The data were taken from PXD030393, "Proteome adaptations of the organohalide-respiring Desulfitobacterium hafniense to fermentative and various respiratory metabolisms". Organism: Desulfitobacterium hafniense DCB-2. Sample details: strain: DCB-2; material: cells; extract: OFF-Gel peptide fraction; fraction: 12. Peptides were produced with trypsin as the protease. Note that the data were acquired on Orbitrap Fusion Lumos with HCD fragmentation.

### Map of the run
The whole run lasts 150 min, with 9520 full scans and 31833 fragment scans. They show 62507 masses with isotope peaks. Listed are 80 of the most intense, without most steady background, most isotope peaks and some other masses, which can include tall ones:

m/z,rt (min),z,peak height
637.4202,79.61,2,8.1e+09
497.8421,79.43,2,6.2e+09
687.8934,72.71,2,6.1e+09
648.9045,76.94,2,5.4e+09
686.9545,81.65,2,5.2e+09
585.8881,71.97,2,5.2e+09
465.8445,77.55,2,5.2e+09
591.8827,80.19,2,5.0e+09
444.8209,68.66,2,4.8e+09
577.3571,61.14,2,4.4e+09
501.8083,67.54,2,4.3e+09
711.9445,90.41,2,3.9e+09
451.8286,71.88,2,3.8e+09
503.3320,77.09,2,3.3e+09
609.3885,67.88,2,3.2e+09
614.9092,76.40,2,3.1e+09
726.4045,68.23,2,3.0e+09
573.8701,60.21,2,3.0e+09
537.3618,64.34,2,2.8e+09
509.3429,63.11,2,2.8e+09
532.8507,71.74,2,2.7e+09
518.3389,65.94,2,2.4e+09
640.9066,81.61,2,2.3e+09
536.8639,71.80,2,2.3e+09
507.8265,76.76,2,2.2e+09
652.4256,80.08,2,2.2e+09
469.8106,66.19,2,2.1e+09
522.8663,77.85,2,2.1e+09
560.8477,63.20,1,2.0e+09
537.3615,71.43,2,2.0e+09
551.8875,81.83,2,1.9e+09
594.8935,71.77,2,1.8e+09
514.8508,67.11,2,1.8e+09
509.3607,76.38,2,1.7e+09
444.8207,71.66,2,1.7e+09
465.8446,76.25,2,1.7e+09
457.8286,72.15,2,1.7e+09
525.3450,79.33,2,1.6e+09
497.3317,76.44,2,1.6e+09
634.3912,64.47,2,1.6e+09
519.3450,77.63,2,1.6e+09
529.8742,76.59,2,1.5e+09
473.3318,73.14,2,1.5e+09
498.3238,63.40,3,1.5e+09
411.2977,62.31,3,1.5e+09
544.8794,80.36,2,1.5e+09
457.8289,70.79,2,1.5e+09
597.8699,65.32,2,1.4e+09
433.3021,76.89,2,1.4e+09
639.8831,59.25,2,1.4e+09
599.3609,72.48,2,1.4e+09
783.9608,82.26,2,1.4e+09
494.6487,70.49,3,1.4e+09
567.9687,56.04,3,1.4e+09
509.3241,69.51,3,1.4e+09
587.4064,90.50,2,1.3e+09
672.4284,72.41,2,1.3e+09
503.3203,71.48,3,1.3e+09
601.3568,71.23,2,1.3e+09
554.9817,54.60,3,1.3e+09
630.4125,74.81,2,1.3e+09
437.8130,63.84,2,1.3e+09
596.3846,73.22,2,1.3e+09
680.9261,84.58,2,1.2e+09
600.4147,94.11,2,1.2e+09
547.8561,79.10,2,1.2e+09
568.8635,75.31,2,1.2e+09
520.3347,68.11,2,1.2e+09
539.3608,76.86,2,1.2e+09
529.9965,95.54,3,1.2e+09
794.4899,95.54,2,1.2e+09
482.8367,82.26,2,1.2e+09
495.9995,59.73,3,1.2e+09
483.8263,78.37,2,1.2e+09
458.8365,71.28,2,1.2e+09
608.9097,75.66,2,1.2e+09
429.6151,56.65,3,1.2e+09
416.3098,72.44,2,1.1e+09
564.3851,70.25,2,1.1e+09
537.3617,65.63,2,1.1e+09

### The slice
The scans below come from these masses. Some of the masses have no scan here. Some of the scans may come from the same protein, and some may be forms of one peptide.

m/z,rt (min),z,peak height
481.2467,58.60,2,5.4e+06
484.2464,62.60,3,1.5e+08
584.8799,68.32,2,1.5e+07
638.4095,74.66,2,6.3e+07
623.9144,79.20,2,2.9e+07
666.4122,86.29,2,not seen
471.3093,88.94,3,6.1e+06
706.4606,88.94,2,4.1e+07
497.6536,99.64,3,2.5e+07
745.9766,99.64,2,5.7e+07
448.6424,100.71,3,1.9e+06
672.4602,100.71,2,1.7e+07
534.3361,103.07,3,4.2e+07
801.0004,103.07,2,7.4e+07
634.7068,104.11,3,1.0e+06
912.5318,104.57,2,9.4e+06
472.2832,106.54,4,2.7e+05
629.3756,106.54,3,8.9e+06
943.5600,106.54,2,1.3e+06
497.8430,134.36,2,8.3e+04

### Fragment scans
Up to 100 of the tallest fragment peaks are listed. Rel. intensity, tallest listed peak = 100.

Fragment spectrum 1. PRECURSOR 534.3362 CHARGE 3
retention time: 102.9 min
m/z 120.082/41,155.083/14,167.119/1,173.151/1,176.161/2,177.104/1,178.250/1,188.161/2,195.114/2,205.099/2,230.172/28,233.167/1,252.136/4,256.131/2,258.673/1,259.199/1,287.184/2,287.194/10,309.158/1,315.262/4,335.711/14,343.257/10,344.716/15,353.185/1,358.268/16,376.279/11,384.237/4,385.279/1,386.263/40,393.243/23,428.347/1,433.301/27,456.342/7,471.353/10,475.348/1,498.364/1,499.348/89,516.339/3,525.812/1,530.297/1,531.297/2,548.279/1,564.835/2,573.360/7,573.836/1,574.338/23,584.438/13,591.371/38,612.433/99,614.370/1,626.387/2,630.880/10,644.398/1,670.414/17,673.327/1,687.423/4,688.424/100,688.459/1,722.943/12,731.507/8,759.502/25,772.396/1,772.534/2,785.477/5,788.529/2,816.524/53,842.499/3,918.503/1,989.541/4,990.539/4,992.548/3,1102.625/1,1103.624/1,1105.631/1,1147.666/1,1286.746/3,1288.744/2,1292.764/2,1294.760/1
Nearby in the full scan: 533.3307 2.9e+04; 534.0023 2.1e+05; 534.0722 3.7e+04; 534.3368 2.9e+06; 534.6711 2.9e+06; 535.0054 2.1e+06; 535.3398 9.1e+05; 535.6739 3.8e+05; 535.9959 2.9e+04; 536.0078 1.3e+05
Annotation: [(376.279, "y1 +K(+229.16)"), (433.301, "y2 +G"), (591.371, "y4 +GT"), (688.424, "y5 +P"), (344.716, "y5 2+"), (785.477, "y6 +P"), (393.243, "y6 2+"), (842.499, "y7 +G"), (287.194, "b1 +(+229.16)-G"), (386.263, "b2 +V"), (499.348, "b3 +L"), (612.433, "b4 +L"), (759.502, "b5 +F"), (816.524, "b6 +G"), (516.339, "y3-H2O"), (258.673, "y3-H2O 2+"), (573.360, "y4-H2O"), (287.184, "y4-H2O 2+"), (670.414, "y5-H2O"), (335.711, "y5-H2O 2+"), (384.237, "y6-H2O 2+"), (259.199, "a1"), (358.268, "a2"), (471.353, "a3"), (584.438, "a4"), (731.507, "a5"), (788.529, "a6"), (155.083, "int. GP"), (167.119, "int. PP-CO"), (177.104, "int. FG-CO"), (195.114, "int. PP"), (205.099, "int. FG"), (252.136, "int. GPP"), (256.131, "int. PGT"), (309.158, "int. GPPG"), (353.185, "int. PPGT"), (120.082, "imm. F"), (230.172, "cleaved tag")]
Interpretation: (+229.16)-GVLLFGPPGTGK(+229.16) - confident, 99%
Source protein: ATP-dependent zinc metalloprotease FtsH (ftsH, B8FZD0)

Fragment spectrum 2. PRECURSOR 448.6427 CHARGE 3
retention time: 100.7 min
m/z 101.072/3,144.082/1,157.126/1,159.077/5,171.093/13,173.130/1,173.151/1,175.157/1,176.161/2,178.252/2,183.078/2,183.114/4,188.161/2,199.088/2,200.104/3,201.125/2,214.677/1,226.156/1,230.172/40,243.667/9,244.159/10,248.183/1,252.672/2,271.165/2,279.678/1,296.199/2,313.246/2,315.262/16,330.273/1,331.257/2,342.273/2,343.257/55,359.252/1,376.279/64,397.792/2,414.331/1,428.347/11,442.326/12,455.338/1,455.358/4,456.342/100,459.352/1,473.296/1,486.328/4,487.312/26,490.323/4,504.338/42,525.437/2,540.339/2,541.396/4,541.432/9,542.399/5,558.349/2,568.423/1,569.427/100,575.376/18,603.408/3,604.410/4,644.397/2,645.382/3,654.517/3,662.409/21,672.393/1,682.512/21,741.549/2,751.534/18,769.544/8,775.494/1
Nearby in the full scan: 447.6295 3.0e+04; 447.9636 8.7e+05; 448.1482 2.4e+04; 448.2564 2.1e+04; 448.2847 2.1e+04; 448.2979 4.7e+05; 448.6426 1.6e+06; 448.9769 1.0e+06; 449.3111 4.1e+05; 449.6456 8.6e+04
Annotation: [(376.279, "y1 +K(+229.16)"), (504.338, "y2 +Q"), (252.672, "y2 2+"), (575.376, "y3 +A"), (662.409, "y4 +S"), (775.494, "y5 +L"), (343.257, "b1 +(+229.16)-L"), (456.342, "b2 +I"), (569.427, "b3 +L"), (682.512, "b4 +L"), (769.544, "b5 +S"), (359.252, "y1-NH3"), (486.328, "y2-H2O"), (487.312, "y2-NH3"), (244.159, "y2-NH3 2+"), (558.349, "y3-NH3"), (279.678, "y3-NH3 2+"), (644.397, "y4-H2O"), (645.382, "y4-NH3"), (751.534, "b5-H2O"), (315.262, "a1"), (428.347, "a2"), (541.432, "a3"), (654.517, "a4"), (741.549, "a5"), (159.077, "int. SA"), (173.130, "int. LS-CO"), (183.114, "int. LS-H2O"), (200.104, "int. AQ"), (201.125, "int. LS"), (101.072, "imm. Q"), (230.172, "cleaved tag")]
Interpretation: (+229.16)-LILLSAQK(+229.16) - confident, 99%
Source protein: Lon protease (lon, B8FVH1)

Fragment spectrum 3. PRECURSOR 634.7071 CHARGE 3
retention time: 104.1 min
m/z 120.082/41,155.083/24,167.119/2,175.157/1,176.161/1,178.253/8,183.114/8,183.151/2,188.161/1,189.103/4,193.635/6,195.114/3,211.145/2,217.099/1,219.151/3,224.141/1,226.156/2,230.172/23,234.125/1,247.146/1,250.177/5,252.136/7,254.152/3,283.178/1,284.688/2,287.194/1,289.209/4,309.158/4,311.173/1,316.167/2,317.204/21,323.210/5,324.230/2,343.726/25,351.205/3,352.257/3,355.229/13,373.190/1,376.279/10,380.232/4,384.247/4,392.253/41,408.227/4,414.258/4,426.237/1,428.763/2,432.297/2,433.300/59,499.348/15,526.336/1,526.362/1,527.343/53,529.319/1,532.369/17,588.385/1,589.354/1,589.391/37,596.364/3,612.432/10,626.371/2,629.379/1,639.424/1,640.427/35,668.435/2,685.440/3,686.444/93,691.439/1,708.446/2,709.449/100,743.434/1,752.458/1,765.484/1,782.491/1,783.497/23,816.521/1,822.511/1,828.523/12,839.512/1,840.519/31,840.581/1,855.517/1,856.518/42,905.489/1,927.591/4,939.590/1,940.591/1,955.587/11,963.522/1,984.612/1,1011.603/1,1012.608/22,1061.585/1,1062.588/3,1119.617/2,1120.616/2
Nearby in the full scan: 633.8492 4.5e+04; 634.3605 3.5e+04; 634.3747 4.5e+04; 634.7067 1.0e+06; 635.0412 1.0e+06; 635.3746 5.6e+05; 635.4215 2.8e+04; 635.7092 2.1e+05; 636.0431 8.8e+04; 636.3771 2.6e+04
Annotation: none made
Interpretation: unassigned

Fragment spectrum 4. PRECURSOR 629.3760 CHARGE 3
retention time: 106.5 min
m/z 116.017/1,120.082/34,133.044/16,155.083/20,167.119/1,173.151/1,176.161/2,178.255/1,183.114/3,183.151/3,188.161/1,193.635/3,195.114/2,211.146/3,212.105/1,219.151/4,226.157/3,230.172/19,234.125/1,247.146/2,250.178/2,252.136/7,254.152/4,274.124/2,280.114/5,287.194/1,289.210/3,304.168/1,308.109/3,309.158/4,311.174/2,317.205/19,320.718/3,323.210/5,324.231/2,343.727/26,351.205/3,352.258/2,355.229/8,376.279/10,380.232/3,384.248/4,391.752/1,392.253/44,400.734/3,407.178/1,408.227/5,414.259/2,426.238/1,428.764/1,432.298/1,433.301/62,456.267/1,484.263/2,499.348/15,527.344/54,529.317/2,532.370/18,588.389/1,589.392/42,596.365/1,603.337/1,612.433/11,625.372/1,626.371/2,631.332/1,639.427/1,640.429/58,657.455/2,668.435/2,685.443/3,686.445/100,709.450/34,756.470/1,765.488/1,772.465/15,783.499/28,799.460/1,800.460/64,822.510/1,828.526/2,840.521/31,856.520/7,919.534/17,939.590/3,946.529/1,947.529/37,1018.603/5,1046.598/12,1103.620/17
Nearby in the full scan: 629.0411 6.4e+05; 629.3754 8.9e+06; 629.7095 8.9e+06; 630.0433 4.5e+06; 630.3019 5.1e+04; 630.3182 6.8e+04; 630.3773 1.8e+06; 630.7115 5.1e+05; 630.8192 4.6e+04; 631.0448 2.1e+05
Annotation: [(376.279, "y1 +K(+229.16)"), (433.301, "y2 +G"), (532.370, "y3 +V"), (589.392, "y4 +G"), (686.445, "y5 +P"), (343.727, "y5 2+"), (783.499, "y6 +P"), (392.253, "y6 2+"), (840.521, "y7 +G"), (939.590, "y8 +V"), (317.205, "b1 +(+229.16)-S"), (414.259, "b2 +P"), (527.344, "b3 +I"), (640.429, "b4 +I"), (800.460, "b5 +C(+57.02)"), (947.529, "b6 +F"), (1046.598, "b7 +V"), (1103.620, "b8 +G"), (289.210, "a1"), (499.348, "a3"), (612.433, "a4"), (772.465, "a5"), (919.534, "a6"), (1018.603, "a7"), (155.083, "int. GP"), (167.119, "int. PP-CO"), (183.151, "int. PI-CO"), (195.114, "int. PP"), (211.146, "int. PI"), (219.151, "int. FV-CO"), (247.146, "int. FV"), (252.136, "int. GPP"), (254.152, "int. VGP"), (274.124, "int. IC(+57.02)"), (280.114, "int. C(+57.02)F-CO"), (304.168, "int. FVG"), (308.109, "int. C(+57.02)F"), (309.158, "int. GPPG"), (311.174, "int. PGVG"), (324.231, "int. PII"), (351.205, "int. VGPP"), (407.178, "int. C(+57.02)FV"), (408.227, "int. PPGVG"), (484.263, "int. PIIC(+57.02)"), (631.332, "int. PIIC(+57.02)F"), (120.082, "imm. F"), (133.044, "imm. C(cam)"), (230.172, "cleaved tag")]
Interpretation: (+229.16)-SPIIC(+57.02)FVGPPGVGK(+229.16) - confident, 99%
Source protein: Lon protease (lon, B8FVH1)

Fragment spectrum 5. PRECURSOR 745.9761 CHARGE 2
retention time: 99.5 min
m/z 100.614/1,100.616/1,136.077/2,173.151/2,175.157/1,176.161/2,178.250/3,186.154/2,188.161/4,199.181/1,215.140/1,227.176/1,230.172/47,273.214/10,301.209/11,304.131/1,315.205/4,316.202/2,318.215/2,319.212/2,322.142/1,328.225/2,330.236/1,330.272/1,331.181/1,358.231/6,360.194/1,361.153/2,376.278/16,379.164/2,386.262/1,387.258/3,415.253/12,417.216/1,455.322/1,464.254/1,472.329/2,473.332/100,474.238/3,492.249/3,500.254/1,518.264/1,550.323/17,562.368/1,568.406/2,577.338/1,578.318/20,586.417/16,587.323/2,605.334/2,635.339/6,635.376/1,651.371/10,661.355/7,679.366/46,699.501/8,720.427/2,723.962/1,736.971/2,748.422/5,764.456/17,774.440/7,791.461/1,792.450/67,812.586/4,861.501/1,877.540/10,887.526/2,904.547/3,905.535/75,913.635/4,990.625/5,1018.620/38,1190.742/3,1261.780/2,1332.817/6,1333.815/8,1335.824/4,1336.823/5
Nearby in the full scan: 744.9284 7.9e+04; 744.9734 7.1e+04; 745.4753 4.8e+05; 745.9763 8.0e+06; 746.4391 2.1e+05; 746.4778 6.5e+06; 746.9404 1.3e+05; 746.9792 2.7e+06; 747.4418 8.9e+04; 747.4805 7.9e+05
Annotation: [(376.278, "y1 +K(+229.16)"), (473.332, "y2 +P"), (586.417, "y3 +L"), (699.501, "y4 +L"), (812.586, "y5 +L"), (913.635, "y6 +T"), (1190.742, "y9 +GGY"), (301.209, "b1 +(+229.16)-A"), (358.231, "b2 +G"), (415.253, "b3 +G"), (578.318, "b4 +Y"), (679.366, "b5 +T"), (792.450, "b6 +L"), (905.535, "b7 +L"), (1018.620, "b8 +L"), (455.322, "y2-H2O"), (568.406, "y3-H2O"), (661.355, "b5-H2O"), (774.440, "b6-H2O"), (887.526, "b7-H2O"), (273.214, "a1"), (330.236, "a2"), (387.258, "a3"), (550.323, "a4"), (651.371, "a5"), (764.456, "a6"), (877.540, "a7"), (990.625, "a8"), (736.971, "precursor-H2O 2+"), (199.181, "int. LL-CO"), (215.140, "int. TL"), (227.176, "int. LL"), (304.131, "int. GYT-H2O"), (322.142, "int. GYT"), (328.225, "int. TLL"), (379.164, "int. GGYT"), (136.077, "imm. Y"), (230.172, "cleaved tag")]
Interpretation: (+229.16)-AGGYTLLLPK(+229.16) - confident, 99%
Source protein: ATP-dependent zinc metalloprotease FtsH (ftsH, B8FZD0)

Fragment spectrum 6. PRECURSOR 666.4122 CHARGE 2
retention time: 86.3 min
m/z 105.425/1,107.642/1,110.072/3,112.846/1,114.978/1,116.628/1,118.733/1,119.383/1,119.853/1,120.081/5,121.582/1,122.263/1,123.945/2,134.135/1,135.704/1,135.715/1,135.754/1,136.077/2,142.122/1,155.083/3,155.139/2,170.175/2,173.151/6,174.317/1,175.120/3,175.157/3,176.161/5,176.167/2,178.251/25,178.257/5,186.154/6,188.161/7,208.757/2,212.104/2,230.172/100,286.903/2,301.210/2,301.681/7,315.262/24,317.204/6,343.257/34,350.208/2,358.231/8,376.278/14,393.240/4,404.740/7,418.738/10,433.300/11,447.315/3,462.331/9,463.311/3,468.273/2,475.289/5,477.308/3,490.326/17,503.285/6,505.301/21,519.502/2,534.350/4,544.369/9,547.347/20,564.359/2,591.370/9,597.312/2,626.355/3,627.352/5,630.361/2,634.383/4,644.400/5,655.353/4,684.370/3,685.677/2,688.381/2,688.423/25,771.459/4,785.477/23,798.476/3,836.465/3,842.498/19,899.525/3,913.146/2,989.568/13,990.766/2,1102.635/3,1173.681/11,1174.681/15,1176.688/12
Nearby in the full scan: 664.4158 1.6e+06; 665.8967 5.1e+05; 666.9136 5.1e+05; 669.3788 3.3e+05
Against scan 1, the neutral mass is about 269.18 Da lighter. Shared peaks include scan 1's y1, y2, y4, y5, y6, y6 2+ and y7. Shifted by that mass: scan 1's b4 to 343.257 (b1 here), b5 to 490.326 (b2 here), b6 to 547.347 (b3 here).
Annotation: [(376.278, "y1 +K(+229.16)"), (433.300, "y2 +G"), (534.350, "y3 +T"), (591.370, "y4 +G"), (688.423, "y5 +P"), (785.477, "y6 +P"), (393.240, "y6 2+"), (842.498, "y7 +G"), (989.568, "y8 +F"), (343.257, "b1 +(+229.16)-L"), (490.326, "b2 +F"), (547.347, "b3 +G"), (644.400, "b4 +P"), (798.476, "b6 +PG"), (899.525, "b7 +T"), (315.262, "a1"), (462.331, "a2"), (120.081, "imm. F"), (230.172, "cleaved tag")]
Interpretation: (+229.16)-LFGPPGTGK(+229.16) - confident, 99%
Source protein: ATP-dependent zinc metalloprotease FtsH (ftsH, B8FZD0)

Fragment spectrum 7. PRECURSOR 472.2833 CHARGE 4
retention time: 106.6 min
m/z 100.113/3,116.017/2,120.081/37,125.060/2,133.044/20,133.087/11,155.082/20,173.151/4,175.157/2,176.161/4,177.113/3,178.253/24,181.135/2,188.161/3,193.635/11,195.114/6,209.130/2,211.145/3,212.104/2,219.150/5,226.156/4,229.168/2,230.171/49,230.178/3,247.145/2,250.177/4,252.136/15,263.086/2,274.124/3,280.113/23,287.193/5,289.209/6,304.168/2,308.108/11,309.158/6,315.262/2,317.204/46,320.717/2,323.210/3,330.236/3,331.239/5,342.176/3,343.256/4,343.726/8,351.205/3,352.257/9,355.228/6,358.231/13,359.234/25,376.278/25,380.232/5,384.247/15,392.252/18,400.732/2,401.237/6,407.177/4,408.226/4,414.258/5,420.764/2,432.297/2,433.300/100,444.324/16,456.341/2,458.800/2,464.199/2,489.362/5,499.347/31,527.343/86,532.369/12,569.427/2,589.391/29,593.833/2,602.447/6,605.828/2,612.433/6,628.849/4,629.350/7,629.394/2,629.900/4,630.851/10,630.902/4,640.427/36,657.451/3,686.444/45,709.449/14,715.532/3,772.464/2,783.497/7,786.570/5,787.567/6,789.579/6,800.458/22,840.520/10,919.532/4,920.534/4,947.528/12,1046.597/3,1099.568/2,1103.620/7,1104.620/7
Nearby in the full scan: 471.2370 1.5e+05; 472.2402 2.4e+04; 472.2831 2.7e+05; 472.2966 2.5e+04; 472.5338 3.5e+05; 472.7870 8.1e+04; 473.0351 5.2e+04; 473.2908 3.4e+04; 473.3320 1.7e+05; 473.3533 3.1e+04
The same neutral mass as scan 4, at another charge and at about the same time. Recurring here: that scan's y2, y3, y4, y5, y5 2+, y6, y6 2+ and y7.
Annotation: [(376.278, "y1 +K(+229.16)"), (433.300, "y2 +G"), (532.369, "y3 +V"), (589.391, "y4 +G"), (686.444, "y5 +P"), (343.726, "y5 2+"), (783.497, "y6 +P"), (392.252, "y6 2+"), (840.520, "y7 +G"), (420.764, "y7 2+"), (317.204, "b1 +(+229.16)-S"), (414.258, "b2 +P"), (527.343, "b3 +I"), (640.427, "b4 +I"), (800.458, "b5 +C(+57.02)"), (947.528, "b6 +F"), (1046.597, "b7 +V"), (1103.620, "b8 +G"), (289.209, "a1"), (499.347, "a3"), (612.433, "a4"), (772.464, "a5"), (919.532, "a6"), (155.082, "int. GP"), (195.114, "int. PP"), (211.145, "int. PI"), (219.150, "int. FV-CO"), (247.145, "int. FV"), (252.136, "int. GPP"), (274.124, "int. IC(+57.02)"), (280.113, "int. C(+57.02)F-CO"), (304.168, "int. FVG"), (308.108, "int. C(+57.02)F"), (309.158, "int. GPPG"), (351.205, "int. VGPP"), (407.177, "int. C(+57.02)FV"), (408.226, "int. PPGVG"), (464.199, "int. C(+57.02)FVG"), (120.081, "imm. F"), (133.044, "imm. C(cam)"), (230.171, "cleaved tag"), (920.534, "a6 isotope"), (1104.620, "b8 isotope")]
Interpretation: (+229.16)-SPIIC(+57.02)FVGPPGVGK(+229.16) - confident, 99%
Source protein: Lon protease (lon, B8FVH1)

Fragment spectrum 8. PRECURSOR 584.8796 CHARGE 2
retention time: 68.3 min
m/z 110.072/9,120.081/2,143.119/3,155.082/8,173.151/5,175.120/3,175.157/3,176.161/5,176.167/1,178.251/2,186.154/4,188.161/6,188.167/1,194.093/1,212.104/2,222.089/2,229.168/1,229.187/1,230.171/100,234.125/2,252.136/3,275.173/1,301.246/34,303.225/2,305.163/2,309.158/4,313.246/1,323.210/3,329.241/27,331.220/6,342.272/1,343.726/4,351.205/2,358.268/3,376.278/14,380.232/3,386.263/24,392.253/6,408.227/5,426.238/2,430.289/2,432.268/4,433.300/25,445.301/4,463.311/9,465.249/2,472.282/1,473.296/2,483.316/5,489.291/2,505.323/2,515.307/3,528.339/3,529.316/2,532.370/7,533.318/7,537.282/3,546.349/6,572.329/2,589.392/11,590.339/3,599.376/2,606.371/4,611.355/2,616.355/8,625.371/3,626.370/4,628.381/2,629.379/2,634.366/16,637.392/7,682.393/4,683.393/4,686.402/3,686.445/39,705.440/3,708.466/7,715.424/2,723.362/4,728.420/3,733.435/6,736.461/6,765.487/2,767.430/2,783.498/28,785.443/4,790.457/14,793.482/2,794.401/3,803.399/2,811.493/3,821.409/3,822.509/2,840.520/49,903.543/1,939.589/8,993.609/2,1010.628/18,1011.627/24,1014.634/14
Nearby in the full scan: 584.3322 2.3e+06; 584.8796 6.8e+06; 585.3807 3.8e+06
Compared with scan 7, this peptide measures about 717.36 Da lighter. Recurring here: that scan's y2, y3, y4, y5, y5 2+, y6, y6 2+ and y7. Moved by the same mass: that scan's b7 to 329.241 (b1 here), b8 to 386.263 (b2 here).
Annotation: [(376.278, "y1 +K(+229.16)"), (433.300, "y2 +G"), (532.370, "y3 +V"), (589.392, "y4 +G"), (686.445, "y5 +P"), (343.726, "y5 2+"), (783.498, "y6 +P"), (392.253, "y6 2+"), (840.520, "y7 +G"), (329.241, "b1 +(+229.16)-V"), (386.263, "b2 +G"), (483.316, "b3 +P"), (637.392, "b5 +PG"), (736.461, "b6 +V"), (793.482, "b7 +G"), (301.246, "a1"), (358.268, "a2"), (708.466, "a6"), (765.487, "a7"), (155.082, "int. GP"), (252.136, "int. GPP"), (309.158, "int. GPPG"), (351.205, "int. PPGV"), (408.227, "int. PPGVG"), (230.171, "cleaved tag")]
Interpretation: (+229.16)-VGPPGVGK(+229.16) - confident, 99%
Source protein: Lon protease (lon, B8FVH1)

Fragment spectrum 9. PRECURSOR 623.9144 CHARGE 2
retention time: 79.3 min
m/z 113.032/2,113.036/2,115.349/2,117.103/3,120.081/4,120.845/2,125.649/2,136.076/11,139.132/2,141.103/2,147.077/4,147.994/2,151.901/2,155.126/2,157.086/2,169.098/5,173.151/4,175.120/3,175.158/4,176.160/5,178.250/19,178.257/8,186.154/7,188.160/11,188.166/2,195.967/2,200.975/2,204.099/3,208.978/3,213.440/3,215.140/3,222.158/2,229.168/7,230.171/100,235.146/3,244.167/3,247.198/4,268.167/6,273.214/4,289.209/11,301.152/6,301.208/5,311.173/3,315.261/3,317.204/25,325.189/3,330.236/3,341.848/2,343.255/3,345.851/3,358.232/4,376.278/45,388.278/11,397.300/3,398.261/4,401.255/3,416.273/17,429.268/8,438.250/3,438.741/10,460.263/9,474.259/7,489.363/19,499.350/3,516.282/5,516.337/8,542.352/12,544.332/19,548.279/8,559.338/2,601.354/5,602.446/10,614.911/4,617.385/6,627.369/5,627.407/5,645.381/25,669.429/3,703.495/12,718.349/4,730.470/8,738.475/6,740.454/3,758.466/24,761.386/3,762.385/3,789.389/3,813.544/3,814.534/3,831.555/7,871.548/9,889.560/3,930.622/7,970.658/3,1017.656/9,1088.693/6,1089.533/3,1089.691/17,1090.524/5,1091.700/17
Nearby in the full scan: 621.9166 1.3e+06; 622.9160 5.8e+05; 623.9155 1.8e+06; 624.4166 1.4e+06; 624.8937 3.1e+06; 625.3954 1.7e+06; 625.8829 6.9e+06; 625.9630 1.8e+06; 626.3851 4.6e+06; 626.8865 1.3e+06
Annotation: [(376.278, "y1 +K(+229.16)"), (489.363, "y2 +I"), (602.446, "y3 +L"), (703.495, "y4 +T"), (831.555, "y5 +Q"), (930.622, "y6 +V"), (317.204, "b1 +(+229.16)-S"), (416.273, "b2 +V"), (544.332, "b3 +Q"), (645.381, "b4 +T"), (758.466, "b5 +L"), (871.548, "b6 +I"), (813.544, "y5-H2O"), (814.534, "y5-NH3"), (398.261, "b2-H2O"), (627.369, "b4-H2O"), (740.454, "b5-H2O"), (289.209, "a1"), (388.278, "a2"), (516.337, "a3"), (617.385, "a4"), (730.470, "a5"), (614.911, "precursor-H2O 2+"), (230.171, "cleaved tag")]
Interpretation: (+229.16)-SVQTLIK(+229.16) - confident, 99%
Source protein: Metal dependent phosphohydrolase (Dhaf_3139, B8G0A1)

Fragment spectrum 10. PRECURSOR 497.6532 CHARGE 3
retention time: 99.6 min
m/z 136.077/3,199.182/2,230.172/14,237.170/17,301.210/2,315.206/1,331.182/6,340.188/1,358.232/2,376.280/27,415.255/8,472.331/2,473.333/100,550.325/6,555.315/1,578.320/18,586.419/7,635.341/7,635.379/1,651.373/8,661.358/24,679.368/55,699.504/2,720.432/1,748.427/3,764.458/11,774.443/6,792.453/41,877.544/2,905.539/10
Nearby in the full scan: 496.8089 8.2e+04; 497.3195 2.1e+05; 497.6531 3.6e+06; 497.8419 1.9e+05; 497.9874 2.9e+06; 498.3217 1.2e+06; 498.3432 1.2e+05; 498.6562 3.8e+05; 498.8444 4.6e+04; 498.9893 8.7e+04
The same neutral mass as scan 5, in a different charge state and at about the same time. Recurring here: that scan's b4, b5, b6, b7, y1, y2, y3 and y4.
Annotation: [(376.280, "y1 +K(+229.16)"), (473.333, "y2 +P"), (237.170, "y2 2+"), (586.419, "y3 +L"), (699.504, "y4 +L"), (301.210, "b1 +(+229.16)-A"), (358.232, "b2 +G"), (415.255, "b3 +G"), (578.320, "b4 +Y"), (679.368, "b5 +T"), (792.453, "b6 +L"), (905.539, "b7 +L"), (661.358, "b5-H2O"), (774.443, "b6-H2O"), (550.325, "a4"), (651.373, "a5"), (764.458, "a6"), (877.544, "a7"), (136.077, "imm. Y"), (230.172, "cleaved tag")]
Interpretation: (+229.16)-AGGYTLLLPK(+229.16) - confident, 99%
Source protein: ATP-dependent zinc metalloprotease FtsH (ftsH, B8FZD0)

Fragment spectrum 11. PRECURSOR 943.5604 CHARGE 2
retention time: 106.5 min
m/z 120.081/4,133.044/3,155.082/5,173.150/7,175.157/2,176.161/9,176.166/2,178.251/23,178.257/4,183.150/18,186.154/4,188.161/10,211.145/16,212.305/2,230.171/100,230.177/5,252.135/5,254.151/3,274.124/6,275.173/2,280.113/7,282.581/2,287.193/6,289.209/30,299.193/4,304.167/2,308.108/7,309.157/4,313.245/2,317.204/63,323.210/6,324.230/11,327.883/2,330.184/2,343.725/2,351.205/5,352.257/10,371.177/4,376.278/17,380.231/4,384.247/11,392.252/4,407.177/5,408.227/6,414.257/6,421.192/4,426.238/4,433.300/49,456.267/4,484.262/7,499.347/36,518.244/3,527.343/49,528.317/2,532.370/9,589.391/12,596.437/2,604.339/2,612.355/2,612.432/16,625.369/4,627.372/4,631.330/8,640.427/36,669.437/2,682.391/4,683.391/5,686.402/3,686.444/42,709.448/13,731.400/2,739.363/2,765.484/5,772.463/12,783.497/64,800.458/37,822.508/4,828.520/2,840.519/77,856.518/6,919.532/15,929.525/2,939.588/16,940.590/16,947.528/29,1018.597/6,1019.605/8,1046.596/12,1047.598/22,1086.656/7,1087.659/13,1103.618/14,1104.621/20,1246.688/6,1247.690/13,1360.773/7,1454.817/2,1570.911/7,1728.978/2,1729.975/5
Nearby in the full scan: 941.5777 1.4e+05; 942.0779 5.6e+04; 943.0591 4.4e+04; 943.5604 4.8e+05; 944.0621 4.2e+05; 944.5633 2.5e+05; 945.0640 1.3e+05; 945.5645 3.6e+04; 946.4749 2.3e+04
Same neutral mass as scan 4, at another charge and at about the same time. The peaks in common include scan 4's y1, y2, y3, y4, y5, y6, y7 and y8.
Annotation: [(376.278, "y1 +K(+229.16)"), (433.300, "y2 +G"), (532.370, "y3 +V"), (589.391, "y4 +G"), (686.444, "y5 +P"), (783.497, "y6 +P"), (840.519, "y7 +G"), (939.588, "y8 +V"), (1086.656, "y9 +F"), (1246.688, "y10 +C(+57.02)"), (317.204, "b1 +(+229.16)-S"), (414.257, "b2 +P"), (527.343, "b3 +I"), (640.427, "b4 +I"), (800.458, "b5 +C(+57.02)"), (947.528, "b6 +F"), (1046.596, "b7 +V"), (1103.618, "b8 +G"), (929.525, "b6-H2O"), (289.209, "a1"), (499.347, "a3"), (612.432, "a4"), (772.463, "a5"), (919.532, "a6"), (1018.597, "a7"), (155.082, "int. GP"), (183.150, "int. PI-CO"), (211.145, "int. PI"), (252.135, "int. GPP"), (254.151, "int. VGP"), (274.124, "int. IC(+57.02)"), (280.113, "int. C(+57.02)F-CO"), (304.167, "int. FVG"), (308.108, "int. C(+57.02)F"), (309.157, "int. GPPG"), (324.230, "int. PII"), (351.205, "int. VGPP"), (407.177, "int. C(+57.02)FV"), (408.227, "int. PPGVG"), (421.192, "int. IC(+57.02)F"), (484.262, "int. PIIC(+57.02)"), (631.330, "int. PIIC(+57.02)F"), (120.081, "imm. F"), (133.044, "imm. C(cam)"), (230.171, "cleaved tag"), (940.590, "y8 isotope"), (1019.605, "a7 isotope")]
Interpretation: (+229.16)-SPIIC(+57.02)FVGPPGVGK(+229.16) - confident, 99%
Source protein: Lon protease (lon, B8FVH1)

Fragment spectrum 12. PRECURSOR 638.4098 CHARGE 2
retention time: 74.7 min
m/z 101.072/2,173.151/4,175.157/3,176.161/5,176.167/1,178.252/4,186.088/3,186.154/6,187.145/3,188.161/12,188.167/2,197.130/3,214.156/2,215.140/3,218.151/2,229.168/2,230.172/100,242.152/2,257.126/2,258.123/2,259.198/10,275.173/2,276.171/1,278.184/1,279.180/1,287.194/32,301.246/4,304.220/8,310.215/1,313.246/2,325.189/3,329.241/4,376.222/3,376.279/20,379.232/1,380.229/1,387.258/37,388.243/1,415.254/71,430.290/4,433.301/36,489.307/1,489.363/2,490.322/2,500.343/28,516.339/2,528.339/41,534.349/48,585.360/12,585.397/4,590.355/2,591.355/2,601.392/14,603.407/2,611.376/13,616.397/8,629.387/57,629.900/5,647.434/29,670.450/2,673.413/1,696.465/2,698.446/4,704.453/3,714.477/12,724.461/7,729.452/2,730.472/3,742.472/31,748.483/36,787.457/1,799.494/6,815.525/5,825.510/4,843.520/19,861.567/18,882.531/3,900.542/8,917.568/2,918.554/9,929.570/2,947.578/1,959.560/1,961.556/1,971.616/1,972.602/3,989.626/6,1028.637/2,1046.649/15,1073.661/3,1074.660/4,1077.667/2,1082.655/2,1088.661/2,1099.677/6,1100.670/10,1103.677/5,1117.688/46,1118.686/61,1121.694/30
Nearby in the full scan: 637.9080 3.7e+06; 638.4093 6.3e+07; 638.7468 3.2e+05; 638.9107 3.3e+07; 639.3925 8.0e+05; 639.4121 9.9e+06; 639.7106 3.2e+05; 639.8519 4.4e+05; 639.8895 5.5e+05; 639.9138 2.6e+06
Annotation: [(376.279, "y1 +K(+229.16)"), (433.301, "y2 +G"), (534.349, "y3 +T"), (647.434, "y4 +L"), (748.483, "y5 +T"), (861.567, "y6 +L"), (989.626, "y7 +Q"), (287.194, "b1 +(+229.16)-G"), (415.254, "b2 +Q"), (528.339, "b3 +L"), (629.387, "b4 +T"), (742.472, "b5 +L"), (843.520, "b6 +T"), (900.542, "b7 +G"), (516.339, "y3-H2O"), (730.472, "y5-H2O"), (971.616, "y7-H2O"), (972.602, "y7-NH3"), (611.376, "b4-H2O"), (724.461, "b5-H2O"), (825.510, "b6-H2O"), (882.531, "b7-H2O"), (259.198, "a1"), (387.258, "a2"), (500.343, "a3"), (601.392, "a4"), (714.477, "a5"), (815.525, "a6"), (629.900, "precursor-NH3 2+"), (187.145, "int. LT-CO"), (197.130, "int. LT-H2O"), (214.156, "int. QL-CO"), (215.140, "int. LT"), (242.152, "int. QL"), (101.072, "imm. Q"), (230.172, "cleaved tag")]
Interpretation: (+229.16)-GQLTLTGK(+229.16) - fairly confident, 95%
Source protein: Lon protease (lon, B8FVH1)

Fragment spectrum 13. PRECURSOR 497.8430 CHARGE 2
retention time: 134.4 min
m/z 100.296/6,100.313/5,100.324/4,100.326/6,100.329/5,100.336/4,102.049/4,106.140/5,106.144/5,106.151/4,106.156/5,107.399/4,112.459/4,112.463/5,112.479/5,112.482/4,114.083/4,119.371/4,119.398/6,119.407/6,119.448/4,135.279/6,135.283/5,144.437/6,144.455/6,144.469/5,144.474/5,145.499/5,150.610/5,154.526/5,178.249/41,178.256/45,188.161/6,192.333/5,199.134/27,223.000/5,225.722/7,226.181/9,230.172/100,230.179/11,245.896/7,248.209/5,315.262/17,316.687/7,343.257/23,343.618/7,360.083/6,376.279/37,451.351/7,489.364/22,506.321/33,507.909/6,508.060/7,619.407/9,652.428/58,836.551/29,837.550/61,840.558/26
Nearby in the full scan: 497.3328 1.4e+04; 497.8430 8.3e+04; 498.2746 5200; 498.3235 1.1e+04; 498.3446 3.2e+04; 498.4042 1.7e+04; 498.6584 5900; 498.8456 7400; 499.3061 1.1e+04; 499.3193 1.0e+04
Annotation: none made
Interpretation: unidentified

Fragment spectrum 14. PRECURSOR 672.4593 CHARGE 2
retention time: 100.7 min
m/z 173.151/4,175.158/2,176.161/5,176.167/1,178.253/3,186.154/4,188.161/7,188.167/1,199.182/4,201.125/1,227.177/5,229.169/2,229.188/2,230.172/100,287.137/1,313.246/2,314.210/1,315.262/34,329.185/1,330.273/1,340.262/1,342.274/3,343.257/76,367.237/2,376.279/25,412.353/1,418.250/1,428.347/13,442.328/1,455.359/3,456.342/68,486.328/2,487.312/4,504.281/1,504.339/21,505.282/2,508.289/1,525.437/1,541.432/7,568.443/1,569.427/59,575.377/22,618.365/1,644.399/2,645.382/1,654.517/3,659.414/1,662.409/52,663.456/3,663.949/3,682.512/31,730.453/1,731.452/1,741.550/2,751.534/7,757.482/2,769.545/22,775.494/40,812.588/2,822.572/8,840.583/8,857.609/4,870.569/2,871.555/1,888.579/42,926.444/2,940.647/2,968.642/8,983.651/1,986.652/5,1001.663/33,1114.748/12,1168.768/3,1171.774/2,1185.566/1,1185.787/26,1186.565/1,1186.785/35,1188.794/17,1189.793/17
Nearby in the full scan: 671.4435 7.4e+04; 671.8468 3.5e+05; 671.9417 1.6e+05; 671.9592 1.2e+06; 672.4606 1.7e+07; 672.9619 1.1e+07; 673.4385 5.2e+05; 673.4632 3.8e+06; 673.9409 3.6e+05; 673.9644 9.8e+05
The same neutral mass as scan 2, in a different charge state and at about the same time. The peaks in common include that scan's b3, b4, b5, y1, y2, y3, y4 and y5.
Annotation: [(376.279, "y1 +K(+229.16)"), (504.339, "y2 +Q"), (575.377, "y3 +A"), (662.409, "y4 +S"), (775.494, "y5 +L"), (888.579, "y6 +L"), (1001.663, "y7 +I"), (343.257, "b1 +(+229.16)-L"), (456.342, "b2 +I"), (569.427, "b3 +L"), (682.512, "b4 +L"), (769.545, "b5 +S"), (840.583, "b6 +A"), (968.642, "b7 +Q"), (486.328, "y2-H2O"), (487.312, "y2-NH3"), (644.399, "y4-H2O"), (645.382, "y4-NH3"), (757.482, "y5-H2O"), (870.569, "y6-H2O"), (871.555, "y6-NH3"), (983.651, "y7-H2O"), (751.534, "b5-H2O"), (822.572, "b6-H2O"), (315.262, "a1"), (428.347, "a2"), (541.432, "a3"), (654.517, "a4"), (741.550, "a5"), (812.588, "a6"), (940.647, "a7"), (663.456, "precursor-H2O 2+"), (663.949, "precursor-NH3 2+"), (199.182, "int. IL-CO"), (201.125, "int. LS"), (227.177, "int. IL"), (287.137, "int. SAQ"), (314.210, "int. LLS"), (340.262, "int. ILL"), (230.172, "cleaved tag")]
Interpretation: (+229.16)-LILLSAQK(+229.16) - confident, 99%
Source protein: Lon protease (lon, B8FVH1)

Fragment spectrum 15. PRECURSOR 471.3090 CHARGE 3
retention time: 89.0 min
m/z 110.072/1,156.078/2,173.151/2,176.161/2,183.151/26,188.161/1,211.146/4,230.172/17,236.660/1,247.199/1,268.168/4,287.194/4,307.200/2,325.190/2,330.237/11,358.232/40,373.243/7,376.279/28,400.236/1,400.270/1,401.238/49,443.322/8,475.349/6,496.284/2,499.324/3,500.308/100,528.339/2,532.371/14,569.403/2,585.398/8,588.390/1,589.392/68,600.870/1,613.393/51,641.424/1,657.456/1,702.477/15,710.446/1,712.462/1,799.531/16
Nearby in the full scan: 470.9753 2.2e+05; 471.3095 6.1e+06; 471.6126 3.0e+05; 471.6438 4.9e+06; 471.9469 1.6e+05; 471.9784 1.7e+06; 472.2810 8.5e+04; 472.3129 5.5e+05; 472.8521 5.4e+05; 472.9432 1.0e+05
Annotation: [(376.279, "y1 +K(+229.16)"), (475.349, "y2 +V"), (532.371, "y3 +G"), (589.392, "y4 +G"), (702.477, "y5 +I"), (799.531, "y6 +P"), (400.270, "y6 2+"), (287.194, "b1 +(+229.16)-G"), (401.238, "b2 +N"), (500.308, "b3 +V"), (613.393, "b4 +L"), (710.446, "b5 +P"), (373.243, "a2"), (585.398, "a4"), (183.151, "int. LP-CO"), (211.146, "int. LP"), (268.168, "int. PIG"), (325.190, "int. PIGG"), (230.172, "cleaved tag")]
Interpretation: (+229.16)-GNVLPIGGVK(+229.16) - confident, 99%
Source protein: Lon protease (lon, B8FVH1)

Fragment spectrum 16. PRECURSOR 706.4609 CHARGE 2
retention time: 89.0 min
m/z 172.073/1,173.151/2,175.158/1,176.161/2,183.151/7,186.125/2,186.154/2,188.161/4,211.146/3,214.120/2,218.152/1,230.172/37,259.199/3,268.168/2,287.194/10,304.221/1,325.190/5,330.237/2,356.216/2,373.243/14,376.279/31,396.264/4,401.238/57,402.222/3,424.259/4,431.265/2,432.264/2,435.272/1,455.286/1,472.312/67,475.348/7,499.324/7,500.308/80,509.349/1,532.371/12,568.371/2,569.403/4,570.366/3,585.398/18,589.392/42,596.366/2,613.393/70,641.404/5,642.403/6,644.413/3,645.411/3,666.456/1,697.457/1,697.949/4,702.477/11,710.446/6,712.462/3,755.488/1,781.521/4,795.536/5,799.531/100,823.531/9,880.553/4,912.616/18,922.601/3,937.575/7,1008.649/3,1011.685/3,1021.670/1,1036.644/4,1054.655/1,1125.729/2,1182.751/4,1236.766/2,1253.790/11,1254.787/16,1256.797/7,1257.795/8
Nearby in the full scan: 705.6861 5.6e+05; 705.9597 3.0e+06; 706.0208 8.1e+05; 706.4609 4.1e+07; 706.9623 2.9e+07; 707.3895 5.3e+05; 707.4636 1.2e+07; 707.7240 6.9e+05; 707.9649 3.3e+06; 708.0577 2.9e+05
Same neutral mass as scan 15, at another charge and at about the same time. Recurring here: that scan's b4, b5, y1, y2, y3, y4, y5 and y6.
Annotation: [(376.279, "y1 +K(+229.16)"), (475.348, "y2 +V"), (532.371, "y3 +G"), (589.392, "y4 +G"), (702.477, "y5 +I"), (799.531, "y6 +P"), (912.616, "y7 +L"), (1011.685, "y8 +V"), (1125.729, "y9 +N"), (287.194, "b1 +(+229.16)-G"), (401.238, "b2 +N"), (500.308, "b3 +V"), (613.393, "b4 +L"), (710.446, "b5 +P"), (823.531, "b6 +I"), (880.553, "b7 +G"), (937.575, "b8 +G"), (1036.644, "b9 +V"), (596.366, "b4-NH3"), (259.199, "a1"), (373.243, "a2"), (472.312, "a3"), (585.398, "a4"), (795.536, "a6"), (1008.649, "a9"), (697.457, "precursor-H2O 2+"), (697.949, "precursor-NH3 2+"), (183.151, "int. LP-CO"), (186.125, "int. NV-CO"), (211.146, "int. LP"), (214.120, "int. NV"), (268.168, "int. PIG"), (325.190, "int. PIGG"), (424.259, "int. NVLP"), (230.172, "cleaved tag")]
Interpretation: (+229.16)-GNVLPIGGVK(+229.16) - confident, 99%
Source protein: Lon protease (lon, B8FVH1)

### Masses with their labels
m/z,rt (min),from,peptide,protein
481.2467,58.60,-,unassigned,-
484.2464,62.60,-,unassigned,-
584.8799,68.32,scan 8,(+229.16)-VGPPGVGK(+229.16),lon
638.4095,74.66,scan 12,(+229.16)-GQLTLTGK(+229.16),lon
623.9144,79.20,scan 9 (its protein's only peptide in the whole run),(+229.16)-SVQTLIK(+229.16),Metal dependent phosphohydrolase (B8G0A1) (rests on one peptide)
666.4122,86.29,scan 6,(+229.16)-LFGPPGTGK(+229.16),ftsH
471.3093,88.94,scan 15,(+229.16)-GNVLPIGGVK(+229.16),lon
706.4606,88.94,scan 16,(+229.16)-GNVLPIGGVK(+229.16),lon
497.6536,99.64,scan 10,(+229.16)-AGGYTLLLPK(+229.16),ftsH
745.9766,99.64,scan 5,(+229.16)-AGGYTLLLPK(+229.16),ftsH
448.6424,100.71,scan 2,(+229.16)-LILLSAQK(+229.16),lon
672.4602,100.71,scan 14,(+229.16)-LILLSAQK(+229.16),lon
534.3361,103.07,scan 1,(+229.16)-GVLLFGPPGTGK(+229.16),ftsH
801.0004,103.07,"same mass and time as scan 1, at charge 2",(+229.16)-GVLLFGPPGTGK(+229.16),ftsH
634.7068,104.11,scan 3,unassigned,-
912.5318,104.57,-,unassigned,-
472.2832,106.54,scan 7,(+229.16)-SPIIC(+57.02)FVGPPGVGK(+229.16),lon
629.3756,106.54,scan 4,(+229.16)-SPIIC(+57.02)FVGPPGVGK(+229.16),lon
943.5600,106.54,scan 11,(+229.16)-SPIIC(+57.02)FVGPPGVGK(+229.16),lon
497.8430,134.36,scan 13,unassigned,-

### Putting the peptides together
- Scans 1, 5, 6 and 10: 3 peptides of ATP-dependent zinc metalloprotease FtsH (ftsH, B8FZD0). These scans cover residues 192-203 and 447-456 of its 657 residues.
- Scans 2, 4, 7, 8, 11, 12, 14, 15 and 16: 5 peptides of Lon protease (lon, B8FVH1). These scans cover residues 45-52, 346-359, 619-626 and 708-717 of its 804 residues.